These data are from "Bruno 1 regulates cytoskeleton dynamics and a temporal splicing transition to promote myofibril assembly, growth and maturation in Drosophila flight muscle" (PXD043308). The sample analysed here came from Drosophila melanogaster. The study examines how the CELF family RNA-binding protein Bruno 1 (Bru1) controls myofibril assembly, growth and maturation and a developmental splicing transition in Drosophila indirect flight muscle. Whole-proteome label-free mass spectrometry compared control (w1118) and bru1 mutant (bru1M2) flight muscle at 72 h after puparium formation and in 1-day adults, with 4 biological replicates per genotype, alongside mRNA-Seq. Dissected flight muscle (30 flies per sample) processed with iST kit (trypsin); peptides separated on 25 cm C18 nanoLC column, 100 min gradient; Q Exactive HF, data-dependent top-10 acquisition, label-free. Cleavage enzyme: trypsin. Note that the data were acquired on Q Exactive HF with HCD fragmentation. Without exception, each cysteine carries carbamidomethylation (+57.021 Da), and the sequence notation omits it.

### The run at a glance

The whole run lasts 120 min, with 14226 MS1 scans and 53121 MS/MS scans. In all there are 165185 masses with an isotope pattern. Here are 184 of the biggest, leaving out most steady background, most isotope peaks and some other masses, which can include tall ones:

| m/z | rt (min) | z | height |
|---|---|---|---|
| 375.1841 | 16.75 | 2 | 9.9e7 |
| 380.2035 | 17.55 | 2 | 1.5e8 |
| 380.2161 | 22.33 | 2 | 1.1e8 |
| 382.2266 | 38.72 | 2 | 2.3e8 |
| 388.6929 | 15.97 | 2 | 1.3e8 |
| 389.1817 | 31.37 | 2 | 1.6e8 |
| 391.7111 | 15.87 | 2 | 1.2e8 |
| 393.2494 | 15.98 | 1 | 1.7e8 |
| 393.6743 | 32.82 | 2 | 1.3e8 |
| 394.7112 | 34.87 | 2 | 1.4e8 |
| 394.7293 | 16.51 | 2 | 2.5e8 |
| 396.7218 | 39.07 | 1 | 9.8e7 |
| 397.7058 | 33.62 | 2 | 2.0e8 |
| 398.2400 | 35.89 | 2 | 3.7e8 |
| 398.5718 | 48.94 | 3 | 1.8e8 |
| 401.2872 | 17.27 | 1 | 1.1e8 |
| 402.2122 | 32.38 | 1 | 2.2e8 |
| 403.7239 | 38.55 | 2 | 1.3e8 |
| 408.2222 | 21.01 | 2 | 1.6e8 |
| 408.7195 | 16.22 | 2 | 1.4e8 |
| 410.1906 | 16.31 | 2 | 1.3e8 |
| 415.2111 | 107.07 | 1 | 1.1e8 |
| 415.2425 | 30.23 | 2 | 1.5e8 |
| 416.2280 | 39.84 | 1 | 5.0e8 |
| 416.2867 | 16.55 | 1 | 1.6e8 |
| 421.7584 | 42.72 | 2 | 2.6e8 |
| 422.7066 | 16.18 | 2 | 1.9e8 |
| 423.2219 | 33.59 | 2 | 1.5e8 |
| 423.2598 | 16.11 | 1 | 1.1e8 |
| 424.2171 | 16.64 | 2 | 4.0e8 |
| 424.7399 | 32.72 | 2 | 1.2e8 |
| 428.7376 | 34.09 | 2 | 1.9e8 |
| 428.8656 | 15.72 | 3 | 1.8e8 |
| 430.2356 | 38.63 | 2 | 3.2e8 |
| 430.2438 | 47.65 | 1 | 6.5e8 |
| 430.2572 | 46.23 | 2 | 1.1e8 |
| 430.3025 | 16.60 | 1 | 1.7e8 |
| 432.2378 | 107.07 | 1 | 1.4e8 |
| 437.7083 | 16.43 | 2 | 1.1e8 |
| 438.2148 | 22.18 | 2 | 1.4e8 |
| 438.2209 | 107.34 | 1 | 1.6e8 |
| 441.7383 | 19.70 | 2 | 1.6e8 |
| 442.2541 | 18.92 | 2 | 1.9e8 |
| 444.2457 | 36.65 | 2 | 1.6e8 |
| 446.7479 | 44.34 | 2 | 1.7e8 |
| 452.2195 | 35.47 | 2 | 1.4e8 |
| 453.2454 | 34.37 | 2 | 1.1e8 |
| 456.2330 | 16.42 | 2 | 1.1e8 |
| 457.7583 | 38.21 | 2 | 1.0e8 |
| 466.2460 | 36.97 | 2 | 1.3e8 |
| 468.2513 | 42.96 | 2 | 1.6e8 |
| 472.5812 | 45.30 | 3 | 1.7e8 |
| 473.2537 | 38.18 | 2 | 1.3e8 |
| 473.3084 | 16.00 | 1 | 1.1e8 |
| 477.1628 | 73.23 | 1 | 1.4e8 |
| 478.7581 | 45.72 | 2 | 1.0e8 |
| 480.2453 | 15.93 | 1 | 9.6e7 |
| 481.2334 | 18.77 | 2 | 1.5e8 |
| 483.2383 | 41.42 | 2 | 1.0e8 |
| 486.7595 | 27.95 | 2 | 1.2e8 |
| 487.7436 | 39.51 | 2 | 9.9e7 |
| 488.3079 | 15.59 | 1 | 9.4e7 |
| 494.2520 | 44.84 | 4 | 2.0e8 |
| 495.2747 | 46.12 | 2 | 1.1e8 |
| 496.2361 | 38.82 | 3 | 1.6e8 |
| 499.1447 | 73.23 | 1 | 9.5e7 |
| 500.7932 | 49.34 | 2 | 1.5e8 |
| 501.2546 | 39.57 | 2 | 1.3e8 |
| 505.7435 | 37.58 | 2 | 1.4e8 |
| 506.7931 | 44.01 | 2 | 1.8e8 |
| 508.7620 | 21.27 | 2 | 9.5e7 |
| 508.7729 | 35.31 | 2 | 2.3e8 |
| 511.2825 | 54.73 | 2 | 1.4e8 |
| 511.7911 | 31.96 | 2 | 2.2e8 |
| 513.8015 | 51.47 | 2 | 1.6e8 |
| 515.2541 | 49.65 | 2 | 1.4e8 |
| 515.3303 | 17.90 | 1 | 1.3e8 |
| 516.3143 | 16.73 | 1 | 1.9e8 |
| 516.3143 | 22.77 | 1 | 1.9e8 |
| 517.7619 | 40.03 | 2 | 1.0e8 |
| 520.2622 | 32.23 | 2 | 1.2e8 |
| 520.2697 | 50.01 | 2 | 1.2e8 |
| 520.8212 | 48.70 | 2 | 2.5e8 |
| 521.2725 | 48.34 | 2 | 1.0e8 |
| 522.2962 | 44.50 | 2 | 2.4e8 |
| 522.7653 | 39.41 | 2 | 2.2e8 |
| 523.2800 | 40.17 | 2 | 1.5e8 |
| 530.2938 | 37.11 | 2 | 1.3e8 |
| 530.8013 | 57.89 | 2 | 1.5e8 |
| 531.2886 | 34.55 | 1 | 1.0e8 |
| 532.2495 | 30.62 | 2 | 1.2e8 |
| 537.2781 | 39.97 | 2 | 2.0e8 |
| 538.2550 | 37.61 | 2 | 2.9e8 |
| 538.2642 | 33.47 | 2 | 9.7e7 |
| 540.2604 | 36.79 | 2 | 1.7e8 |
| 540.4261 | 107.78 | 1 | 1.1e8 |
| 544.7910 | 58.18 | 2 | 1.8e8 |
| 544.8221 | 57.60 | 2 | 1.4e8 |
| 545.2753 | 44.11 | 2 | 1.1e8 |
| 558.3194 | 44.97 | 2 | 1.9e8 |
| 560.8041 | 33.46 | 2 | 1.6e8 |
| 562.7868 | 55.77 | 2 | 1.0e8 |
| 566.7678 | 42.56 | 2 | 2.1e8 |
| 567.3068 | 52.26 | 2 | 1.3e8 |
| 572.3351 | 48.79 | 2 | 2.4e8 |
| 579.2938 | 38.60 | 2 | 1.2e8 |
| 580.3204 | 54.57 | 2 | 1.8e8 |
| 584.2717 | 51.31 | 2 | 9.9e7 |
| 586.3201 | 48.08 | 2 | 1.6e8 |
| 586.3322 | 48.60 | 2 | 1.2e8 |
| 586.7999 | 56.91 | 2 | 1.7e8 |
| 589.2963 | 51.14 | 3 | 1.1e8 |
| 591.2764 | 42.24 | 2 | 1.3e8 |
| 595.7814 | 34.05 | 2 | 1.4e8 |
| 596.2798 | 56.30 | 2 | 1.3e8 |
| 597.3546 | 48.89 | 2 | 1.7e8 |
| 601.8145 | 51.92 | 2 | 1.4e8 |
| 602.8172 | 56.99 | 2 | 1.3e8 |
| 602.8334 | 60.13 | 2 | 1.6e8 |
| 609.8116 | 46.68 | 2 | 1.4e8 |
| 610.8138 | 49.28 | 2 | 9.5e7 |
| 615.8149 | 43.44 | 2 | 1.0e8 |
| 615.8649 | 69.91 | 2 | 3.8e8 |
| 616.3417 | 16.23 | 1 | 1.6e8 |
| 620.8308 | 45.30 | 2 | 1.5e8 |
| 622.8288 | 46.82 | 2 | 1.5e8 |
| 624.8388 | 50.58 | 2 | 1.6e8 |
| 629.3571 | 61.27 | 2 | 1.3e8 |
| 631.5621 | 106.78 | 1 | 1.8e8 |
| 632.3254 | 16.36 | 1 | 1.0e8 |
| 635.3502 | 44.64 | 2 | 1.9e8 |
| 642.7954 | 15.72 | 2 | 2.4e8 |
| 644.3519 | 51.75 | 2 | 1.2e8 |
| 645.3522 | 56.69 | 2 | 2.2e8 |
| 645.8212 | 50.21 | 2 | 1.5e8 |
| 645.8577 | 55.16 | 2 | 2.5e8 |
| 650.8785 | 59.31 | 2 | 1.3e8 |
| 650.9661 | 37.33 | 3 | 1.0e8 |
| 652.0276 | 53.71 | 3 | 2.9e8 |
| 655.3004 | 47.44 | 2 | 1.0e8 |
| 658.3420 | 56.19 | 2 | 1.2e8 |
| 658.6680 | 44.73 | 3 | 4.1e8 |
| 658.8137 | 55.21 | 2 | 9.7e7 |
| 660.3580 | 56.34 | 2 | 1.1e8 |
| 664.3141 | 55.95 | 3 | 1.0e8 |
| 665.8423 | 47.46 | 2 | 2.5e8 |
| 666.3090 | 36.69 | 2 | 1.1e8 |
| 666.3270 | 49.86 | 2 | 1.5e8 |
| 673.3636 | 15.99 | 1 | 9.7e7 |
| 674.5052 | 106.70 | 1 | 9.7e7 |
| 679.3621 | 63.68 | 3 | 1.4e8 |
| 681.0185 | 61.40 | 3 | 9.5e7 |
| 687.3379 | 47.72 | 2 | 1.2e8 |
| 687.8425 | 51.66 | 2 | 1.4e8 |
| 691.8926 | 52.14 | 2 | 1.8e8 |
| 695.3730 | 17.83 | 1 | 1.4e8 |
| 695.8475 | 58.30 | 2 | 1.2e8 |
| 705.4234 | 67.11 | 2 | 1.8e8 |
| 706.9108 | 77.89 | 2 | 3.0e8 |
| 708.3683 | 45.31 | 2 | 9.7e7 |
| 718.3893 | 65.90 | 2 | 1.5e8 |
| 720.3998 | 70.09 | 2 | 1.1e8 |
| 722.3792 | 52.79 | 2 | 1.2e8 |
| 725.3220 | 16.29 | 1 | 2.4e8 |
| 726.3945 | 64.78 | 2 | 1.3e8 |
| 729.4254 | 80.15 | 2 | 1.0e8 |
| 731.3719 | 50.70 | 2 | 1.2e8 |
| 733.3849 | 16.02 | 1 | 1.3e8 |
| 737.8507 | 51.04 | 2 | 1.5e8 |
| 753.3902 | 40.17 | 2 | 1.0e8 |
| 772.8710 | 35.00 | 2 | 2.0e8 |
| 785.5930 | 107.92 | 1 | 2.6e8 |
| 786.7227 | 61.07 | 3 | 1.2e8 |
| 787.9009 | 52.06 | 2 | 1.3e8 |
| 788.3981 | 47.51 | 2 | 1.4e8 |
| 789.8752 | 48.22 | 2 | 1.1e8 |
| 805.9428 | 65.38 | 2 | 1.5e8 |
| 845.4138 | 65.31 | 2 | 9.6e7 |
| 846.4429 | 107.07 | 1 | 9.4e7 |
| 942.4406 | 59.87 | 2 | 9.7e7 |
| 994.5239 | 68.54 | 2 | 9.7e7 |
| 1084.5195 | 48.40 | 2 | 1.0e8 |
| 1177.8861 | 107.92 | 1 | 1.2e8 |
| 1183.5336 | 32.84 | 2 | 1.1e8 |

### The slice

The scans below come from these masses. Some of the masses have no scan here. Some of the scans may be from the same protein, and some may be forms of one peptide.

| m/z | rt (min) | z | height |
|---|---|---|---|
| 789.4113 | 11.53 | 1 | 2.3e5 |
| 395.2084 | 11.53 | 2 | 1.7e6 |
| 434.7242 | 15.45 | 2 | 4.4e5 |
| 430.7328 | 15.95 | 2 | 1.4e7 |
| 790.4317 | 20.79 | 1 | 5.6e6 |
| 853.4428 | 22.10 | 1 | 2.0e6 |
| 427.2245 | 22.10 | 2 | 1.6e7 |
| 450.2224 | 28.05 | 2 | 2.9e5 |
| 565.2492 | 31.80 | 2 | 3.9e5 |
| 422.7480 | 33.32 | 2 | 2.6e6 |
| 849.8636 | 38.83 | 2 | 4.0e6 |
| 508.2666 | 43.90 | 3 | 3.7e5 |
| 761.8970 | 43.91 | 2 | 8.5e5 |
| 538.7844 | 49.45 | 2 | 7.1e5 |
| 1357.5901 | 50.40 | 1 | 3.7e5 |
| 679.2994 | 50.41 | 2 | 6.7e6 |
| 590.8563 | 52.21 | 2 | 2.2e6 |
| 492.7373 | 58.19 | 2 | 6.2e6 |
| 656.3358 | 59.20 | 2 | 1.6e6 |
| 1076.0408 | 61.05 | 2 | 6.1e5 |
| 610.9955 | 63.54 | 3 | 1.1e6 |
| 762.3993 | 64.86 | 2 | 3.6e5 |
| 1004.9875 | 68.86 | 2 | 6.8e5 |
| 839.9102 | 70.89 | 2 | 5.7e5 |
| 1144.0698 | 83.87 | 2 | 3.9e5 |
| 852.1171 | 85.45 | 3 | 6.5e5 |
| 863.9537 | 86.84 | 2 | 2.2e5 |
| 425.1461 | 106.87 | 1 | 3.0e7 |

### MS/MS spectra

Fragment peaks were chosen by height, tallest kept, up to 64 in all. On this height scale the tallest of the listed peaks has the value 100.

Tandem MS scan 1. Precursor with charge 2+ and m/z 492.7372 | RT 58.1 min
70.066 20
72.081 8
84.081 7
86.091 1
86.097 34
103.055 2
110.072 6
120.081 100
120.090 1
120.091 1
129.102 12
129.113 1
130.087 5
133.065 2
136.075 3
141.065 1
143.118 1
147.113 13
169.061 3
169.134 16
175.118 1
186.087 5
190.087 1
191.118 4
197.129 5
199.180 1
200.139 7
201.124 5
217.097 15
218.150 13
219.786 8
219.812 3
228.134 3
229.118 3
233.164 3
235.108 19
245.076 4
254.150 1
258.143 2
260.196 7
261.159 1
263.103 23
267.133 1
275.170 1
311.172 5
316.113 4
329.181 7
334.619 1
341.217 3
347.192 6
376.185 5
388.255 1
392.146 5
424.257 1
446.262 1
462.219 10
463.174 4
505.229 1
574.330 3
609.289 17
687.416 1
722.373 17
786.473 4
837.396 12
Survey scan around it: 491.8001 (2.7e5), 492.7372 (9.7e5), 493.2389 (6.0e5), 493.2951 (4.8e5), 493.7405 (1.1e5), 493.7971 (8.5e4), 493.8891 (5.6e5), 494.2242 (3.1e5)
Plausible peptides:
  FDLFDEAK - 0.99
Source protein: Odorant-binding protein 44a, isoform A (Obp44a, Q7K084)
Marked peaks:
imm K-NH3: 84.081
imm L/I: 86.097
imm F: 120.081
y1-H2O: 129.102
y1-NH3: 130.087
y1: 147.113
y2-H2O: 200.139
y2-NH3: 201.124
y2: 218.150
internal-DL: 229.118
internal-LF-CO: 233.164
a2: 235.108
internal-DE: 245.076
internal-LF: 261.159
b2: 263.103
internal-DEA: 316.113
y3-H2O: 329.181
y3: 347.192
b3: 376.185
internal-FDE: 392.146
y4: 462.219
internal-LFDE: 505.229
y5: 609.289
y6: 722.373
y7: 837.396

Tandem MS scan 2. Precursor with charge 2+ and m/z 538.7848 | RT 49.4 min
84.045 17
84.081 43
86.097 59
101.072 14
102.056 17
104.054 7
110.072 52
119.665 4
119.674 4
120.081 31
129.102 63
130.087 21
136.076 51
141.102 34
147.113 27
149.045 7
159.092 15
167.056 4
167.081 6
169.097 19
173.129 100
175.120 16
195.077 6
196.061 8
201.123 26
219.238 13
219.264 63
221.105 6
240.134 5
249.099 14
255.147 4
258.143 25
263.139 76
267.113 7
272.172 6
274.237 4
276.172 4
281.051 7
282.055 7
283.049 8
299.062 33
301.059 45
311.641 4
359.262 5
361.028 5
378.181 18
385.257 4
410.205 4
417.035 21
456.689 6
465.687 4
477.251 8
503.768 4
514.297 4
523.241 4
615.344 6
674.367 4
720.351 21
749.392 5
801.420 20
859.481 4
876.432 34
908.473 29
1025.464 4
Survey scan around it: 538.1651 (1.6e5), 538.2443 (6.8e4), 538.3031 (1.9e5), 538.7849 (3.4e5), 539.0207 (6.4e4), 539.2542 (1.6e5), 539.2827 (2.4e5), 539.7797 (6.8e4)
Plausible peptides:
  TVGVGWVCAK - 0.90
Source protein: FI03684p (CG10512-RA, B5RIN9)
Marked peaks:
imm K-NH3: 84.081
y1-H2O: 129.102
y1-NH3: 130.087
y1: 147.113
imm W: 159.092
a2: 173.129
b2: 201.123
b3-H2O: 240.134
b3: 258.143
y3: 378.181
y7(2+): 410.205
y4: 477.251
y6: 720.351
y8: 876.432
Probable co-eluting peptide: EM[+15.9949]WTELPR, 2+, precursor 539.26. Ions: y1 175.120, y2 272.172, y3 385.257, y4 514.297, y5 615.344, y6 801.420

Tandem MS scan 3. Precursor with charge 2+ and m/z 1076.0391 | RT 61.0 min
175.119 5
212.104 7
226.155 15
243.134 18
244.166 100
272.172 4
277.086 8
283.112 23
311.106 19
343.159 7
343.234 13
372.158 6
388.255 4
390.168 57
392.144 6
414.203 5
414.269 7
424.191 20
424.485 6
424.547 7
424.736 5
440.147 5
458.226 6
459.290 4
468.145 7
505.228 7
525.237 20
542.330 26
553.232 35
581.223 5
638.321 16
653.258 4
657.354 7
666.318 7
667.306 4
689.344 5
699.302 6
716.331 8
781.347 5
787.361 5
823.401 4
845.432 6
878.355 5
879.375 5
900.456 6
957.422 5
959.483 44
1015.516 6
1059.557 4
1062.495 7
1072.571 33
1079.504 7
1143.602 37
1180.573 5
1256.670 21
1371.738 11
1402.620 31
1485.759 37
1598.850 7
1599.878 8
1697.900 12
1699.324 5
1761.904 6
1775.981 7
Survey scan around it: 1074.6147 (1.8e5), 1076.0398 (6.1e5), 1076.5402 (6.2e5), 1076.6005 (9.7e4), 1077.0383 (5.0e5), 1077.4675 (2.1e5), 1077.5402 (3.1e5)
Plausible peptides:
  LEM[+15.9949]YINDLAINSTDGAAVPK - 0.99
Source protein: FI03684p (CG10512-RA, B5RIN9)
Marked peaks:
y2-H2O: 226.155
b2: 243.134
y2: 244.166
internal-EM[+15.9949]: 277.086
internal-M[+15.9949]Y-CO: 283.112
internal-M[+15.9949]Y: 311.106
internal-IND: 343.159
y3: 343.234
b3-H2O: 372.158
b3: 390.168
y4: 414.269
internal-M[+15.9949]YI: 424.191
internal-EM[+15.9949]Y: 440.147
a4: 525.237
y6: 542.330
b4: 553.232
a5: 638.321
y7: 657.354
b5: 666.318
y9: 845.432
b7-NH3: 878.355
y10: 959.483
b9-CH4SO: 1015.516
b9-NH3: 1062.495
y11: 1072.571
b9: 1079.504
y12: 1143.602
y13: 1256.670
y15: 1485.759
y16: 1598.850
y17: 1761.904

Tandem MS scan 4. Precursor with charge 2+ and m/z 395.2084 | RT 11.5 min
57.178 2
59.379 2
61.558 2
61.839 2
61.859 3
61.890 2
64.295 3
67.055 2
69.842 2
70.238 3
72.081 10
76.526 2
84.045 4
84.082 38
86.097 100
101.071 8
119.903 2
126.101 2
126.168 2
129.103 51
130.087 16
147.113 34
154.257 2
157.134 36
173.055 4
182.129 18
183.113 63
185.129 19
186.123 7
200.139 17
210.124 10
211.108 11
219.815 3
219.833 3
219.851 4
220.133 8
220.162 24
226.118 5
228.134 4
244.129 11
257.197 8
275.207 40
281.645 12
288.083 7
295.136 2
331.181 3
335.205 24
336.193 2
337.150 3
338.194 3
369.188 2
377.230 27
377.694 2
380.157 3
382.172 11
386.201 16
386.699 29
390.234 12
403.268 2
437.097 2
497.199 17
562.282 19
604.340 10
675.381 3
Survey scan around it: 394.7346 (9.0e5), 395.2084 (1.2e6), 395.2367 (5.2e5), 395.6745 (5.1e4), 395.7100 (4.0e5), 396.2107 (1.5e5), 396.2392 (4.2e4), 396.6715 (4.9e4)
Plausible peptides:
  QVGDDKK - 0.85
  other - 0.15
Source protein: Translocon-associated protein subunit gamma (CK01296, Q9VL69)
Marked peaks:
imm V: 72.081
imm Q-NH3: 84.045
imm K-NH3: 84.082
a1: 101.071
y1-H2O: 129.103
y1-NH3: 130.087
y1: 147.113
a2: 200.139
b2-H2O: 210.124
b2-NH3: 211.108
b2: 228.134
y4-H2O(2+): 244.129
y2-H2O: 257.197
y2: 275.207
y5(2+): 281.645
internal-GDD: 288.083
y6(2+): 331.181
b4-H2O: 382.172
precursor-H2O(2+): 386.201
precursor-NH3(2+): 386.699
y3: 390.234
b5-H2O: 497.199
y5: 562.282

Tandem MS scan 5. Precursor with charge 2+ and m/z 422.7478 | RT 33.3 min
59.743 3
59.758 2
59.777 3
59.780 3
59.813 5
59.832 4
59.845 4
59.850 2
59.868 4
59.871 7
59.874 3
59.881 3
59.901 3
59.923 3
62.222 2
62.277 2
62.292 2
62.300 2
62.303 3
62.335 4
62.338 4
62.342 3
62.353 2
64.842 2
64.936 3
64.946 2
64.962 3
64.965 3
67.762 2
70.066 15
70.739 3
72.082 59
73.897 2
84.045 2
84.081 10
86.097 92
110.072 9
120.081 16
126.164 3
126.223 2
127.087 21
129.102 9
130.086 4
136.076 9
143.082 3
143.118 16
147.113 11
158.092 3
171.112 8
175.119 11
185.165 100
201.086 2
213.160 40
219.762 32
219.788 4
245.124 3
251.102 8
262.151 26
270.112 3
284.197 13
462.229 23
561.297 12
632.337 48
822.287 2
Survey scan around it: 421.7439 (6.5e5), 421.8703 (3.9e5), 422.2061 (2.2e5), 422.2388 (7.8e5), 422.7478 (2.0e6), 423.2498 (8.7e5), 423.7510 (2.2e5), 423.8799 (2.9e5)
Plausible peptides:
  LVAVAESR - 0.99
Source protein: FI03684p (CG10512-RA, B5RIN9)
Marked peaks:
imm V: 72.082
imm E-H2O: 84.045
imm L/I: 86.097
internal-VA-CO: 143.118
y1-NH3: 158.092
internal-VA: 171.112
y1: 175.119
a2: 185.165
internal-AE: 201.086
b2: 213.160
y2-NH3: 245.124
y2: 262.151
b3: 284.197
y4: 462.229
y5: 561.297
y6: 632.337

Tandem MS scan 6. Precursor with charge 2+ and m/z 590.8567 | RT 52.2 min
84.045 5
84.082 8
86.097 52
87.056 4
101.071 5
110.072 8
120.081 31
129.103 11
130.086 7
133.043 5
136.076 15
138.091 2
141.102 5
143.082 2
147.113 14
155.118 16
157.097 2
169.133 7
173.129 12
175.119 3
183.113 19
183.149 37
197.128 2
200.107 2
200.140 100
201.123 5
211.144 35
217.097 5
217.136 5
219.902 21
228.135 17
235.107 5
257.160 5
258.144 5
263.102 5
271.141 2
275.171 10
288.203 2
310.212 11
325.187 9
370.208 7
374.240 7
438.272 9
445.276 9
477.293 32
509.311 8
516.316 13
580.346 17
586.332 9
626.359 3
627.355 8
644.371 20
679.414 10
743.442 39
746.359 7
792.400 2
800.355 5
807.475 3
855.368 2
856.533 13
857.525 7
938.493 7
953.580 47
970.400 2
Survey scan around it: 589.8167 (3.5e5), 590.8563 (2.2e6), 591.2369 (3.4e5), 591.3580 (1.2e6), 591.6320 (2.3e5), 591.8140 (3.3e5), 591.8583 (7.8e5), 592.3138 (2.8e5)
Plausible peptides:
  NLPLVQAAVQK - 0.99
Source protein: Odorant-binding protein 44a, isoform A (Obp44a, Q7K084)
Marked peaks:
imm Q-NH3: 84.045
imm K-NH3: 84.082
imm L/I: 86.097
a1: 87.056
imm Q: 101.071
y1-H2O: 129.103
y1-NH3: 130.086
internal-AA: 143.082
y1: 147.113
internal-LP-CO: 183.149
a2: 200.140
internal-LP: 211.144
b2: 228.135
y2-H2O: 257.160
y2-NH3: 258.144
internal-QAA: 271.141
y2: 275.171
internal-PLV: 310.212
b3: 325.187
internal-VQAA: 370.208
y3: 374.240
b4: 438.272
y4: 445.276
y9(2+): 477.293
internal-PLVQA: 509.311
y5: 516.316
internal-PLVQAA: 580.346
y6: 644.371
y7: 743.442
b8: 807.475
y8: 856.533
y9: 953.580

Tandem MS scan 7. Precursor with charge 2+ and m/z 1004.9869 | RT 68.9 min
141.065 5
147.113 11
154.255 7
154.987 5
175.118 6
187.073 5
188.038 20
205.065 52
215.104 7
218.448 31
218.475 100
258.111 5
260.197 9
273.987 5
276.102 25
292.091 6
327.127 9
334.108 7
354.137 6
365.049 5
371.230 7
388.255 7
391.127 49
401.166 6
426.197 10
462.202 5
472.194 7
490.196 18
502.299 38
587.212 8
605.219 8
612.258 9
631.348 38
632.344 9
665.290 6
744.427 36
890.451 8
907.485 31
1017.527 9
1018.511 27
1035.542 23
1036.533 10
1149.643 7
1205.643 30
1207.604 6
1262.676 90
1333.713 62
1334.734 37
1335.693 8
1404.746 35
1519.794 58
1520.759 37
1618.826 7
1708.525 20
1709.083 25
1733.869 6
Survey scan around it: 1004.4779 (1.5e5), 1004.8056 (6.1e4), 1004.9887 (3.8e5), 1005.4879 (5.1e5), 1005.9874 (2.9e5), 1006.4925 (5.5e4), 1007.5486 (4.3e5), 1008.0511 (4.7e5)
Plausible peptides:
  GM[+15.9949]ADVDAAGGIQYLENQLK - 0.99
Source protein: FI03684p (CG10512-RA, B5RIN9)
Marked peaks:
b2-CH4SO: 141.065
y1: 147.113
internal-AD: 187.073
b2: 205.065
internal-DV: 215.104
y2: 260.197
b3: 276.102
internal-M[+15.9949]AD: 334.108
y3-NH3: 371.230
y3: 388.255
b4: 391.127
internal-ADVD: 401.166
b5-CH4SO: 426.197
a5: 462.202
b5-H2O: 472.194
b5: 490.196
y4: 502.299
b6-H2O: 587.212
b6: 605.219
y5: 631.348
y6: 744.427
y7-NH3: 890.451
y7: 907.485
y8-H2O: 1017.527
y8-NH3: 1018.511
y8: 1035.542
y10: 1205.643
y11: 1262.676
y12: 1333.713
y13: 1404.746
y14: 1519.794
y15: 1618.826
y16: 1733.869

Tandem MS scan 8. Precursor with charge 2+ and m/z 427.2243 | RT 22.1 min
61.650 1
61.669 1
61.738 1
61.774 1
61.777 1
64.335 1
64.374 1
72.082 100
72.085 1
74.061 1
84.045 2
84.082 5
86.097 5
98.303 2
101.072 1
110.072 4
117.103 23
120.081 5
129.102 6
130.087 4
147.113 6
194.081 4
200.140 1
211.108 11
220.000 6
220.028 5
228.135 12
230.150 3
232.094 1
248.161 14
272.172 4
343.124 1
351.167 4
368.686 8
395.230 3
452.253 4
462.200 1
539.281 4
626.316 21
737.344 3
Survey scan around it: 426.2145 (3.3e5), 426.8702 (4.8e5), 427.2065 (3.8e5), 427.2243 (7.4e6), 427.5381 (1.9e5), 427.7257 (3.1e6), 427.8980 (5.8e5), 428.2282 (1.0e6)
Plausible peptides:
  VQSSGFTK - 0.99
Source protein: Translocon-associated protein subunit gamma (CK01296, Q9VL69)
Marked peaks:
imm V: 72.082
imm T: 74.061
imm Q-NH3: 84.045
imm K-NH3: 84.082
imm Q: 101.072
imm F: 120.081
y1-H2O: 129.102
y1-NH3: 130.087
y1: 147.113
a2: 200.140
b2-NH3: 211.108
b2: 228.135
y2-H2O: 230.150
internal-SSG: 232.094
y2: 248.161
y7-H2O(2+): 368.686
y3: 395.230
y4: 452.253
y5: 539.281
y6: 626.316
y7-NH3: 737.344

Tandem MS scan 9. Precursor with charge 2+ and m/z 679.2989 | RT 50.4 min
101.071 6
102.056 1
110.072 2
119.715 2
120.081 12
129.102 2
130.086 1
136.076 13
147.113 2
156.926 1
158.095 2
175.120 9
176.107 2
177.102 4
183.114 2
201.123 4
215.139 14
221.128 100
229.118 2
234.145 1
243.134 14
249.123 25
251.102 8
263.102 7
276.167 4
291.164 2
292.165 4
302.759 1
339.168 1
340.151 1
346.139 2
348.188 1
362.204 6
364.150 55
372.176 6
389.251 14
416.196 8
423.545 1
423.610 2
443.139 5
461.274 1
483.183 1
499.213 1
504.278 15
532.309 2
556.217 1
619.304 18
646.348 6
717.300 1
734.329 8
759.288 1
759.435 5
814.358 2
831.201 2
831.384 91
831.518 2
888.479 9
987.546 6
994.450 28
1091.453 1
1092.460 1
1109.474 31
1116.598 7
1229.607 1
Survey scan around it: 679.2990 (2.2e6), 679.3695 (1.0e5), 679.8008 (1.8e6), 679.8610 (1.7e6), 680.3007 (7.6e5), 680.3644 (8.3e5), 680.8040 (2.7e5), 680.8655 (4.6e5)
Plausible peptides:
  TFDYPDDDITR - 0.99
Source protein: Odorant-binding protein 44a, isoform A (Obp44a, Q7K084)
Marked peaks:
imm F: 120.081
imm Y: 136.076
y1-NH3: 158.095
y1: 175.120
internal-DI-CO: 201.123
internal-IT: 215.139
a2: 221.128
internal-DI: 229.118
b2: 249.123
internal-FD: 263.102
y2: 276.167
b3-H2O: 346.139
b3: 364.150
y3: 389.251
y7(2+): 416.196
internal-PDDD: 443.139
y4: 504.278
y5: 619.304
y6-NH3: 717.300
y6: 734.329
y7-NH3: 814.358
y7: 831.384
y8: 994.450
y9: 1109.474
Probable co-eluting peptide: LEEVELNAVAGSK, 2+, precursor 679.86. Ions: y1 147.113, y2 234.145, b2 243.134, y3 291.164, y4 362.204, b3 372.176, y5 461.274, y6 532.309, y7 646.348, y8 759.435, y9 888.479, y10 987.546

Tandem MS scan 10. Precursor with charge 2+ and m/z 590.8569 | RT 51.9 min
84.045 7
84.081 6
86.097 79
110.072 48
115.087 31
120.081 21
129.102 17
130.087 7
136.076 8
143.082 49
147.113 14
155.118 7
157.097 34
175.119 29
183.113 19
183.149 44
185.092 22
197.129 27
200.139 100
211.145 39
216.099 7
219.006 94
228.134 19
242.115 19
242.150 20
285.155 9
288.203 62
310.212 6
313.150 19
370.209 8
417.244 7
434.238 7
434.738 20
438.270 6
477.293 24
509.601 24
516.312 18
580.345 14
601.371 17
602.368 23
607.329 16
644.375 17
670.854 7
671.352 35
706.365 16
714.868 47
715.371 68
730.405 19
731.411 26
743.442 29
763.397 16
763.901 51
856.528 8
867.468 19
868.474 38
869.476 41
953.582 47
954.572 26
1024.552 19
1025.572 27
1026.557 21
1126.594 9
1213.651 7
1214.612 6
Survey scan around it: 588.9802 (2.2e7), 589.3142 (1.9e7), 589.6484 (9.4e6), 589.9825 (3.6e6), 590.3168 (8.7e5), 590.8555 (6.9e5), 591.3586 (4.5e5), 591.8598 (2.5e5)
The same precursor as scan 6 and at about the same time. Recurring here: that scan's b4, y1, y5, y6, y7, y8, y9 and y9(2+).
Plausible peptides:
  NLPLVQAAVQK - 0.99
Source protein: Odorant-binding protein 44a, isoform A (Obp44a, Q7K084)
Marked peaks:
imm Q-NH3: 84.045
imm K-NH3: 84.081
imm L/I: 86.097
y1-H2O: 129.102
y1-NH3: 130.087
y1: 147.113
a2: 200.139
b2: 228.134
internal-AAV: 242.150
internal-PLV: 310.212
internal-VQAA: 370.209
b4: 438.270
y9(2+): 477.293
y5: 516.312
internal-PLVQAA: 580.345
y6: 644.375
y7: 743.442
y8: 856.528
y9: 953.582

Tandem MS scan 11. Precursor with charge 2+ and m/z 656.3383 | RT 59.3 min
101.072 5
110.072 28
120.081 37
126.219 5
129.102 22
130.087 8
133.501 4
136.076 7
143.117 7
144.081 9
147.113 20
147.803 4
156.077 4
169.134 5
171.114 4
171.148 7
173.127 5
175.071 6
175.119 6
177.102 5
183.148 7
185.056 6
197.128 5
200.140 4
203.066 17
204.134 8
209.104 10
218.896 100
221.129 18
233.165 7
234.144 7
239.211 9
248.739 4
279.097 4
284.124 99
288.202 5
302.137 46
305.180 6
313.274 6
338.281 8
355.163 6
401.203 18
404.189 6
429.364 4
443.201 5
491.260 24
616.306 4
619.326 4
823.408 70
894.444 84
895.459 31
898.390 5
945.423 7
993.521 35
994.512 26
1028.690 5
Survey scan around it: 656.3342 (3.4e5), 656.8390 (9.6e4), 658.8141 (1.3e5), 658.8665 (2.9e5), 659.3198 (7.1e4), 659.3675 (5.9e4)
Plausible peptides: no reliable match

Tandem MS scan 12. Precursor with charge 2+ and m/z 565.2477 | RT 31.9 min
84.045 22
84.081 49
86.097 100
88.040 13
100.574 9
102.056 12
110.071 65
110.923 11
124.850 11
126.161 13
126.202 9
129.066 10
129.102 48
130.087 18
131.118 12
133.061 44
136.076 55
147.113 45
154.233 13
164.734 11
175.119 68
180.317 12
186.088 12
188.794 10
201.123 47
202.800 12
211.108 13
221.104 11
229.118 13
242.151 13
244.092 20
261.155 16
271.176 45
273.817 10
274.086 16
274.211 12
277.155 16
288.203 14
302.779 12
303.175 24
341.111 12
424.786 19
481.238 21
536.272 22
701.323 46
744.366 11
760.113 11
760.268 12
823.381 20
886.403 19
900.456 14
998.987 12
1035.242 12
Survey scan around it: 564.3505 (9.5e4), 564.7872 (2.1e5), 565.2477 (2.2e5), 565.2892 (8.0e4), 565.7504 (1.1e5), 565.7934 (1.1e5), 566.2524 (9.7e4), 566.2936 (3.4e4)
Plausible peptides:
  DQNAGYGYGGK - 0.98
Source protein: Cortactin, isoform A (Cortactin, Q9VDF4)
Marked peaks:
imm Q-NH3: 84.045
imm K-NH3: 84.081
a1: 88.040
y1-H2O: 129.102
y1-NH3: 130.087
imm Y: 136.076
y1: 147.113
b2: 244.092
y3: 261.155
b3-NH3: 341.111
y5: 481.238
y7: 701.323
y9: 886.403

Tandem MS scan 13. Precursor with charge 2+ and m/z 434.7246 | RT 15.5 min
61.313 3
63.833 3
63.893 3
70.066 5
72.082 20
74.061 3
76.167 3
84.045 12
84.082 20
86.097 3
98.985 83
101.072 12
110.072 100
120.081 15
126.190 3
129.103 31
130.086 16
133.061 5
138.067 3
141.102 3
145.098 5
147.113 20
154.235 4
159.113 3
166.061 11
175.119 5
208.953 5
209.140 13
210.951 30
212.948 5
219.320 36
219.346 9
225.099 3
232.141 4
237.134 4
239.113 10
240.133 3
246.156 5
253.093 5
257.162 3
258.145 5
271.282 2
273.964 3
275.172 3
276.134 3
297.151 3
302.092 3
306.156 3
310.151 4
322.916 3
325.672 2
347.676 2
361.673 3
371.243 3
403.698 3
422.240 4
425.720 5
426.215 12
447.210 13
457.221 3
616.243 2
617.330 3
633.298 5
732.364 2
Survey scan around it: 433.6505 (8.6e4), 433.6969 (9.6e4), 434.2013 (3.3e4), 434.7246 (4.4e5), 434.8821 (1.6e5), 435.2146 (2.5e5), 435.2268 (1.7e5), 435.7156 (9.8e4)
Plausible peptides:
  HTAHFQK - 0.98
Source protein: Proteasome assembly chaperone 2 (Dmel\CG12321, Q9VEC2)
Marked peaks:
imm T: 74.061
imm Q-NH3: 84.045
imm K-NH3: 84.082
imm Q: 101.072
imm H: 110.072
imm F: 120.081
y1-H2O: 129.103
y1-NH3: 130.086
y1: 147.113
b2: 239.113
y2-H2O: 257.162
y2-NH3: 258.145
y2: 275.172
b3: 310.151
b6(2+): 361.673
y3: 422.240
precursor-H2O(2+): 425.720
precursor-NH3(2+): 426.215
b4: 447.210
internal-TAHF: 457.221

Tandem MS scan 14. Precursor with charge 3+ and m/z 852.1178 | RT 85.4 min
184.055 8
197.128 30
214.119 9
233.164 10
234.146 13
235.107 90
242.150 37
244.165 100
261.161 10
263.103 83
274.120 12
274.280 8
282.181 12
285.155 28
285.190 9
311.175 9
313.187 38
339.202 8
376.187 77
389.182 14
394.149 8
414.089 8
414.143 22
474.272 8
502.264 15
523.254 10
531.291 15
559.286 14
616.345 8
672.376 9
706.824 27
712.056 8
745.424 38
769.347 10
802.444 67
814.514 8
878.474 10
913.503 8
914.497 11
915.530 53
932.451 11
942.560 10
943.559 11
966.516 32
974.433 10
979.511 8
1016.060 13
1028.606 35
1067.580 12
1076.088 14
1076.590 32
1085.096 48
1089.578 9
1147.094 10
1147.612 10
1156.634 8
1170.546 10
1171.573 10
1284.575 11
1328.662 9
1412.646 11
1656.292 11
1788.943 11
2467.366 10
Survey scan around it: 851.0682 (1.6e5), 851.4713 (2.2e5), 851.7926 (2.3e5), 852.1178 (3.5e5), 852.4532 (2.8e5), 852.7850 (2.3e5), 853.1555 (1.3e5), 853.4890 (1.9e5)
Plausible peptides:
  FDLFDEAKGFKVENLVAQLGQGK picked at isotope +1 - 0.50
  other - 0.50
Source protein: Odorant-binding protein 44a, isoform A (Obp44a, Q7K084), if the peptide is right
Marked peaks:
a2: 235.107
b2: 263.103
internal-AQL: 313.187
b3: 376.187
b4: 523.254
y19(2+): 1016.060
y20(2+): 1089.578
y11: 1156.634
b10: 1170.546

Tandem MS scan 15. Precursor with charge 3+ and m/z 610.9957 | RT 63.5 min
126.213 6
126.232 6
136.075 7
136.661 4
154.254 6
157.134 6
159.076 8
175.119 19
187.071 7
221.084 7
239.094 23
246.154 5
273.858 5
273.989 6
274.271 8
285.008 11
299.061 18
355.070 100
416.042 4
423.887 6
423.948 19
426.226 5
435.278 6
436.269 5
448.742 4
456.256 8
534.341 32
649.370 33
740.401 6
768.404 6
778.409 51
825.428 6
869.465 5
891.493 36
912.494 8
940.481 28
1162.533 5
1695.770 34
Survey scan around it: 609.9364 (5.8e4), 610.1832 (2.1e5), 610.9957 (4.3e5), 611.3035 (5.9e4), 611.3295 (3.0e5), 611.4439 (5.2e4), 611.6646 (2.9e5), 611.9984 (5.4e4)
Plausible peptides:
  DALRPSQTAIEDVFIR - 0.99
Source protein: Small ribosomal subunit protein uS3m (mRpS24, Q9VCC3)
Marked peaks:
a2: 159.076
y1: 175.119
b2: 187.071
b8-H2O(2+): 426.226
y3: 435.278
b4: 456.256
y4: 534.341
y5: 649.370
a7: 740.401
b7: 768.404
y6: 778.409
y7: 891.493
a9: 912.494
b9: 940.481

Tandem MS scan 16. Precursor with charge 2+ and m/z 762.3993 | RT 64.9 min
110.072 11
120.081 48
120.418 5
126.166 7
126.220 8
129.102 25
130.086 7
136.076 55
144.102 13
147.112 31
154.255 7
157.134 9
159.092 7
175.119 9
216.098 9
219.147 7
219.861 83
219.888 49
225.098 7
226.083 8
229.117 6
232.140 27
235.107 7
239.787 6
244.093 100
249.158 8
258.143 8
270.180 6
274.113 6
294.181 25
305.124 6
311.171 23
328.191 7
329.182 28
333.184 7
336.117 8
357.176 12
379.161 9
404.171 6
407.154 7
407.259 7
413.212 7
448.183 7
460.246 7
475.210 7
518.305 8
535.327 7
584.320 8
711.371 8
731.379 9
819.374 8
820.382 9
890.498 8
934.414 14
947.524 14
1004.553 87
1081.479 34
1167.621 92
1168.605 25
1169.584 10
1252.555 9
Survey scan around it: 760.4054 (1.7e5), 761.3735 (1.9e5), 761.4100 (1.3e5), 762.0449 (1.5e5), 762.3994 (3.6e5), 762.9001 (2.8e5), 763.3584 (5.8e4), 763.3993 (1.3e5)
Plausible peptides:
  GDAIYGGGNALQLFK - 0.99
Source protein: Proteasome assembly chaperone 2 (Dmel\CG12321, Q9VEC2)
Marked peaks:
imm F: 120.081
y1-H2O: 129.102
y1-NH3: 130.086
imm Y: 136.076
y1: 147.112
a3: 216.098
b3-H2O: 226.083
b3: 244.093
y2: 294.181
a4: 329.182
b4: 357.176
y3: 407.259
y4-NH3: 518.305
y4: 535.327
y11(2+): 584.320
y8: 890.498
y9: 947.524
y10: 1004.553
y11: 1167.621

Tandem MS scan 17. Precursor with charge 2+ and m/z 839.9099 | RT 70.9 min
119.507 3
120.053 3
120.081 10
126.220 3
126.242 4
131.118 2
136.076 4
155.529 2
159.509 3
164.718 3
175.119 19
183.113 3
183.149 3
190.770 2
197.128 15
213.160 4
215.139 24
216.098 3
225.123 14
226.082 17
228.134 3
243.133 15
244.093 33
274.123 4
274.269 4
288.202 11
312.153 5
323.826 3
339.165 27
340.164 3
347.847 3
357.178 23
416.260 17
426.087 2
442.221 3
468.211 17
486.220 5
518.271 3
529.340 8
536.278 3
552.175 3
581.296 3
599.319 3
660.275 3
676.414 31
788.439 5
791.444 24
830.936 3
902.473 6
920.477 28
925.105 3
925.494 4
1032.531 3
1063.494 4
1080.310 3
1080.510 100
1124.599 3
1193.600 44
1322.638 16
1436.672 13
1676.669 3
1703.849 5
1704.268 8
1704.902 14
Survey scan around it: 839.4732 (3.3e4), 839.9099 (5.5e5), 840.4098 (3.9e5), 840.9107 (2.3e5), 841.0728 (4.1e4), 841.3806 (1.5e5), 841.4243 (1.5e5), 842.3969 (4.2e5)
Plausible peptides:
  ELNELCEDFLQLR - 0.99
Source protein: Proteasome assembly chaperone 2 (Dmel\CG12321, Q9VEC2)
Marked peaks:
imm F: 120.081
y1: 175.119
a2: 215.139
internal-NE-CO: 216.098
b2-H2O: 225.123
internal-NE-H2O: 226.082
internal-LN: 228.134
b2: 243.133
internal-NE: 244.093
internal-LC: 274.123
y2: 288.202
b3-H2O: 339.165
b3: 357.178
y3: 416.260
b4-H2O: 468.211
b4: 486.220
y4: 529.340
internal-CEDF: 552.175
b5-H2O: 581.296
y5: 676.414
y6: 791.444
y7-H2O: 902.473
y7: 920.477
y8-NH3: 1063.494
y8: 1080.510
y9: 1193.600
y10: 1322.638
y11: 1436.672

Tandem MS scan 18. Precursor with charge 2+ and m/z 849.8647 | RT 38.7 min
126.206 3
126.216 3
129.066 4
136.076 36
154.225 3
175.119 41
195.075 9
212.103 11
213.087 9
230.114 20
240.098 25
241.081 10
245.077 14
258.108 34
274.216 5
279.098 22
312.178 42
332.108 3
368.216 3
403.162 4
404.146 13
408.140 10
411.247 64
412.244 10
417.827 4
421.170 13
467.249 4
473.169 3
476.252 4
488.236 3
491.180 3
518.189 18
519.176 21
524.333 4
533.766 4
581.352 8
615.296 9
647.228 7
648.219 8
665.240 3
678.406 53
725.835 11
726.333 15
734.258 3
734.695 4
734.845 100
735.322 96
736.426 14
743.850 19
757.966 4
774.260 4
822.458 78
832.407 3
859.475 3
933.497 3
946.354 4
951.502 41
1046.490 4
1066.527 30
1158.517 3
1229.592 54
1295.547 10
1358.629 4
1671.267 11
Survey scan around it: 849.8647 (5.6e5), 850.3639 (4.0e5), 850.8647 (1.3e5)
Plausible peptides: not identified

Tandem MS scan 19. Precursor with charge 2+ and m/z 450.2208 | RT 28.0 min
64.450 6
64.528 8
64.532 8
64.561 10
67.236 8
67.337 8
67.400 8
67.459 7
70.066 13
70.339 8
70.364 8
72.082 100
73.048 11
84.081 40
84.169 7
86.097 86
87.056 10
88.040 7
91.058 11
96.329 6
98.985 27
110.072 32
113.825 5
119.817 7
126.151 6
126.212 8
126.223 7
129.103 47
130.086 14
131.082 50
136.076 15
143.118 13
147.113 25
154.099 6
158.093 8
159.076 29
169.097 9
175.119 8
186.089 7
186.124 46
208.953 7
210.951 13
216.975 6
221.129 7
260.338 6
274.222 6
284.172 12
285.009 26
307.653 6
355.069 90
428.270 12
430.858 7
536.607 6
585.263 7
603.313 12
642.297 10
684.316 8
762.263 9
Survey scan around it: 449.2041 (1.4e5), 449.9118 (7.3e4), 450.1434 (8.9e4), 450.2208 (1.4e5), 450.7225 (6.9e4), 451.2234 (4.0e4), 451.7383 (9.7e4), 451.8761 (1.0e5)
Plausible peptides:
  SAVGWDHK - 0.55
  other - 0.45
Source protein: Cortactin, isoform A (Cortactin, Q9VDF4), if the peptide is right
Marked peaks:
imm V: 72.082
imm K-NH3: 84.081
imm D: 88.040
imm H: 110.072
y1-H2O: 129.103
y1-NH3: 130.086
a2: 131.082
y1: 147.113
b2: 159.076
y2: 284.172
y5: 642.297

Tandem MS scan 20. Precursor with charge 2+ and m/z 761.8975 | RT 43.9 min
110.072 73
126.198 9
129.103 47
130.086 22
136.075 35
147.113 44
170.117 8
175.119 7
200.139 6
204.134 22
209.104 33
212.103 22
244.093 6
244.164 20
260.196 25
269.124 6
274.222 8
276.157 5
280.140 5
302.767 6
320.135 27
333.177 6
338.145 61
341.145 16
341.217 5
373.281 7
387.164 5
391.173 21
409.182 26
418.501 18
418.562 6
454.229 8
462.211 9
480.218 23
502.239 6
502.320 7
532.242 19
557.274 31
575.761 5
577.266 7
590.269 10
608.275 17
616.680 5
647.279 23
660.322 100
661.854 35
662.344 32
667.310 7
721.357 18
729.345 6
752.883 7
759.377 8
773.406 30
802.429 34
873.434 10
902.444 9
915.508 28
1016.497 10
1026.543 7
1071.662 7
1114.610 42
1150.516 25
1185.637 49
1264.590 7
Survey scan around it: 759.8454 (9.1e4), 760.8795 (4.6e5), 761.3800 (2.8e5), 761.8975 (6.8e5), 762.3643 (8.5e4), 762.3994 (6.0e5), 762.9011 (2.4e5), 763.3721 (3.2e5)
Plausible peptides:
  EAHAAQLGNEELIK - 0.99
Source protein: Proteasome assembly chaperone 2 (Dmel\CG12321, Q9VEC2)
Marked peaks:
imm H: 110.072
y1-H2O: 129.103
y1-NH3: 130.086
y1: 147.113
internal-AH: 209.104
internal-NE: 244.093
y2: 260.196
internal-AHA: 280.140
b3-H2O: 320.135
b3: 338.145
y3: 373.281
b4-H2O: 391.173
b4: 409.182
b5-H2O: 462.211
b5: 480.218
b10-H2O(2+): 502.239
y4: 502.320
b11(2+): 575.761
b6-H2O: 590.269
b6: 608.275
y12(2+): 661.854
b7: 721.357
precursor-H2O(2+): 752.883
y7: 802.429
y8: 915.508
y9-NH3: 1026.543
y10: 1114.610
b11: 1150.516
y11: 1185.637

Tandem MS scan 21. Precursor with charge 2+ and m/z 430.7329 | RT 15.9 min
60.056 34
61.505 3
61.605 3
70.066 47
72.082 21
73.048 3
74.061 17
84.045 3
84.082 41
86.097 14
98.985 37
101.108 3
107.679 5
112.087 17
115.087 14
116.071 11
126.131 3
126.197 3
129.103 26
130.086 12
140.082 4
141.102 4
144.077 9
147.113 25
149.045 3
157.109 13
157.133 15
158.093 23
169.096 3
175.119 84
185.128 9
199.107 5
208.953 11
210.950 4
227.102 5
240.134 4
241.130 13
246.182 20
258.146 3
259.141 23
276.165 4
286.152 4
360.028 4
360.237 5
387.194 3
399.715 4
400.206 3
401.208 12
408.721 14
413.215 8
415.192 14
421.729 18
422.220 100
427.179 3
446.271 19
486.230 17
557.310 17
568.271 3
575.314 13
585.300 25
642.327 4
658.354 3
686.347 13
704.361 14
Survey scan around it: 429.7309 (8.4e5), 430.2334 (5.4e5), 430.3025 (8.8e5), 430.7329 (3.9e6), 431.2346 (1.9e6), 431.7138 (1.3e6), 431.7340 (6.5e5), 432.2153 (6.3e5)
Plausible peptides:
  REEAVTR - 0.99
Source protein: Translocon-associated protein subunit gamma (CK01296, Q9VL69)
Marked peaks:
imm V: 72.082
imm T: 74.061
imm E-H2O: 84.045
imm R-NH3: 112.087
y1-H2O: 157.109
y1-NH3: 158.093
y1: 175.119
y2-NH3: 259.141
y2: 276.165
b2: 286.152
a3: 387.194
b3: 415.192
precursor-H2O(2+): 421.729
precursor-NH3(2+): 422.220
y4: 446.271
b4: 486.230
y5-H2O: 557.310
b5-NH3: 568.271
y5: 575.314
b5: 585.300
a6: 658.354
b6: 686.347
y6: 704.361

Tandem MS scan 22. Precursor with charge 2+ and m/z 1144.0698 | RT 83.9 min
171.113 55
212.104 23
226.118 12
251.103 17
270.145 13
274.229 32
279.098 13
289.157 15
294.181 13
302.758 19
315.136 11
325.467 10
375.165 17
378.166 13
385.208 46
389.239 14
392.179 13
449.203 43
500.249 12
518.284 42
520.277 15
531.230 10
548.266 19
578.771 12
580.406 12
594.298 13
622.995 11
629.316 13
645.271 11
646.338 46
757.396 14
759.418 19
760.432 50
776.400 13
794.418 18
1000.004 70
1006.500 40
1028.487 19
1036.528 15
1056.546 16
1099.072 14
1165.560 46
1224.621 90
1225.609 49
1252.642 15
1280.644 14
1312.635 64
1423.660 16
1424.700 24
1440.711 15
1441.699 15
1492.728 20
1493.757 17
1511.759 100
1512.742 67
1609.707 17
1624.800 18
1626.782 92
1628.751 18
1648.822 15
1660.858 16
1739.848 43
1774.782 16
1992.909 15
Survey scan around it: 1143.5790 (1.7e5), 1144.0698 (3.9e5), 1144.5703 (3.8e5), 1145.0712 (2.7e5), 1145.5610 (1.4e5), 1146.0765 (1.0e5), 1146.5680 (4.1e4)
Plausible peptides:
  AVVDYIDAQFENYLQEELK - 0.90
Source protein: Septin-2 (Septin2, P54359)
Marked peaks:
b2: 171.113
internal-VDY: 378.166
b4: 385.208
y3: 389.239
internal-DYI: 392.179
y4: 518.284
a5: 520.277
b5: 548.266
y5-NH3: 629.316
y5: 646.338
y6: 759.418
y8: 1036.528
y9: 1165.560
y10: 1312.635
y11-NH3: 1423.660
y11: 1440.711
y12: 1511.759
y13-NH3: 1609.707
y13: 1626.782
y14: 1739.848

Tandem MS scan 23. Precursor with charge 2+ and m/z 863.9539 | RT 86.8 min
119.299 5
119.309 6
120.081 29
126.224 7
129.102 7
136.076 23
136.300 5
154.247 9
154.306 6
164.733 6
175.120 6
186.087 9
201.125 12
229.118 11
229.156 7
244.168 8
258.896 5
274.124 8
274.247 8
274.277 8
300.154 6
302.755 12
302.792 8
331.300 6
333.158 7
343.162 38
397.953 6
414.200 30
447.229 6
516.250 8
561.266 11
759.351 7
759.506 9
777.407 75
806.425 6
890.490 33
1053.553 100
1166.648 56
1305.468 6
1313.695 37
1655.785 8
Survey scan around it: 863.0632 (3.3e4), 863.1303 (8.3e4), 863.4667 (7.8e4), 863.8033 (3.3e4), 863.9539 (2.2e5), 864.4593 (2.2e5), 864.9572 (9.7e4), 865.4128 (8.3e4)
Plausible peptides:
  DLNAFIYLPFGFGPR - 0.99
Source protein: Probable cytochrome P450 12c1, mitochondrial (Cyp12c1, Q9VVR9)
Marked peaks:
imm F: 120.081
imm Y: 136.076
y1: 175.120
internal-NA: 186.087
a2: 201.125
b2: 229.118
internal-NAF: 333.158
b3: 343.162
b4: 414.200
y5-NH3: 516.250
b5: 561.266
y7: 777.407
y8: 890.490
y9: 1053.553
y10: 1166.648
y11: 1313.695

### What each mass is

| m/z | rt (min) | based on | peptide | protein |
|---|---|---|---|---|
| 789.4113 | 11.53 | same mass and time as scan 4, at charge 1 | QVGDDKK | Translocon-associated protein subunit gamma (Q9VL69) |
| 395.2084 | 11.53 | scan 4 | QVGDDKK | Translocon-associated protein subunit gamma (Q9VL69) |
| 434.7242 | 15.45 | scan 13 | HTAHFQK | Proteasome assembly chaperone 2 (Q9VEC2) |
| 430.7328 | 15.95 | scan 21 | REEAVTR | Translocon-associated protein subunit gamma (Q9VL69) |
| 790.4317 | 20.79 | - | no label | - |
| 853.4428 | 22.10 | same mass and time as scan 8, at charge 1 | VQSSGFTK | Translocon-associated protein subunit gamma (Q9VL69) |
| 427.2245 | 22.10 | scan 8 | VQSSGFTK | Translocon-associated protein subunit gamma (Q9VL69) |
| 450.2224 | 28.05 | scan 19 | SAVGWDHK (uncertain) | Cortactin, if the peptide is right |
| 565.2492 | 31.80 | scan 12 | DQNAGYGYGGK | Cortactin |
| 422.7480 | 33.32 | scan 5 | LVAVAESR | FI03684p (B5RIN9) |
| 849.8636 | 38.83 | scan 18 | no label | - |
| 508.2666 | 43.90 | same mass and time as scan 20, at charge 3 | EAHAAQLGNEELIK | Proteasome assembly chaperone 2 (Q9VEC2) |
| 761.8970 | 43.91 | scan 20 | EAHAAQLGNEELIK | Proteasome assembly chaperone 2 (Q9VEC2) |
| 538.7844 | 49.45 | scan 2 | TVGVGWVCAK | FI03684p (B5RIN9) |
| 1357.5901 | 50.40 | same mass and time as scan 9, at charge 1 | TFDYPDDDITR | Obp44a |
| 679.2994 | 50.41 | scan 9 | TFDYPDDDITR | Obp44a |
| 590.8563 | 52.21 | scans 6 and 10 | NLPLVQAAVQK | Obp44a |
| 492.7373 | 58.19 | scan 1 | FDLFDEAK | Obp44a |
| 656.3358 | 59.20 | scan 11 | no label | - |
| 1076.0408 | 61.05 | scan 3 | LEM[+15.9949]YINDLAINSTDGAAVPK | FI03684p (B5RIN9) |
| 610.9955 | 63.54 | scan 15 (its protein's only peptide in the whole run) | DALRPSQTAIEDVFIR | mRpS24 (rests on one peptide) |
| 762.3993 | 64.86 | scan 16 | GDAIYGGGNALQLFK | Proteasome assembly chaperone 2 (Q9VEC2) |
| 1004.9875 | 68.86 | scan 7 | GM[+15.9949]ADVDAAGGIQYLENQLK | FI03684p (B5RIN9) |
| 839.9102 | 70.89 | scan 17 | ELNELCEDFLQLR | Proteasome assembly chaperone 2 (Q9VEC2) |
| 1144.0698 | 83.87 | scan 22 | AVVDYIDAQFENYLQEELK | Septin2 |
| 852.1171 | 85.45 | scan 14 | FDLFDEAKGFKVENLVAQLGQGK picked at isotope +1 (uncertain) | Obp44a, if the peptide is right |
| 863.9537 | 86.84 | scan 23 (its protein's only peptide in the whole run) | DLNAFIYLPFGFGPR | Cyp12c1 (rests on one peptide) |
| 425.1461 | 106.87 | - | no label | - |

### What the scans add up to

- Scans 1, 6, 9 and 10: 3 peptides of Odorant-binding protein 44a, isoform A (Obp44a, Q7K084). These scans cover residues 52-62, 72-79 and 132-142 of its 143 residues. Scan 14 may belong here too.
- Scans 2, 3, 5 and 7: 4 peptides of FI03684p (CG10512-RA, B5RIN9). These scans cover residues 150-157, 197-216, 251-260 and 468-486 of its 503 residues.
- Scans 4, 8 and 21: 3 peptides of Translocon-associated protein subunit gamma (CK01296, Q9VL69). These scans cover residues 9-16, 97-103 and 108-114 of its 190 residues.
- Scans 13, 16, 17 and 20: 4 peptides of Proteasome assembly chaperone 2 (Dmel\CG12321, Q9VEC2). These scans cover residues 96-102, 143-156, 162-176 and 207-219 of its 247 residues.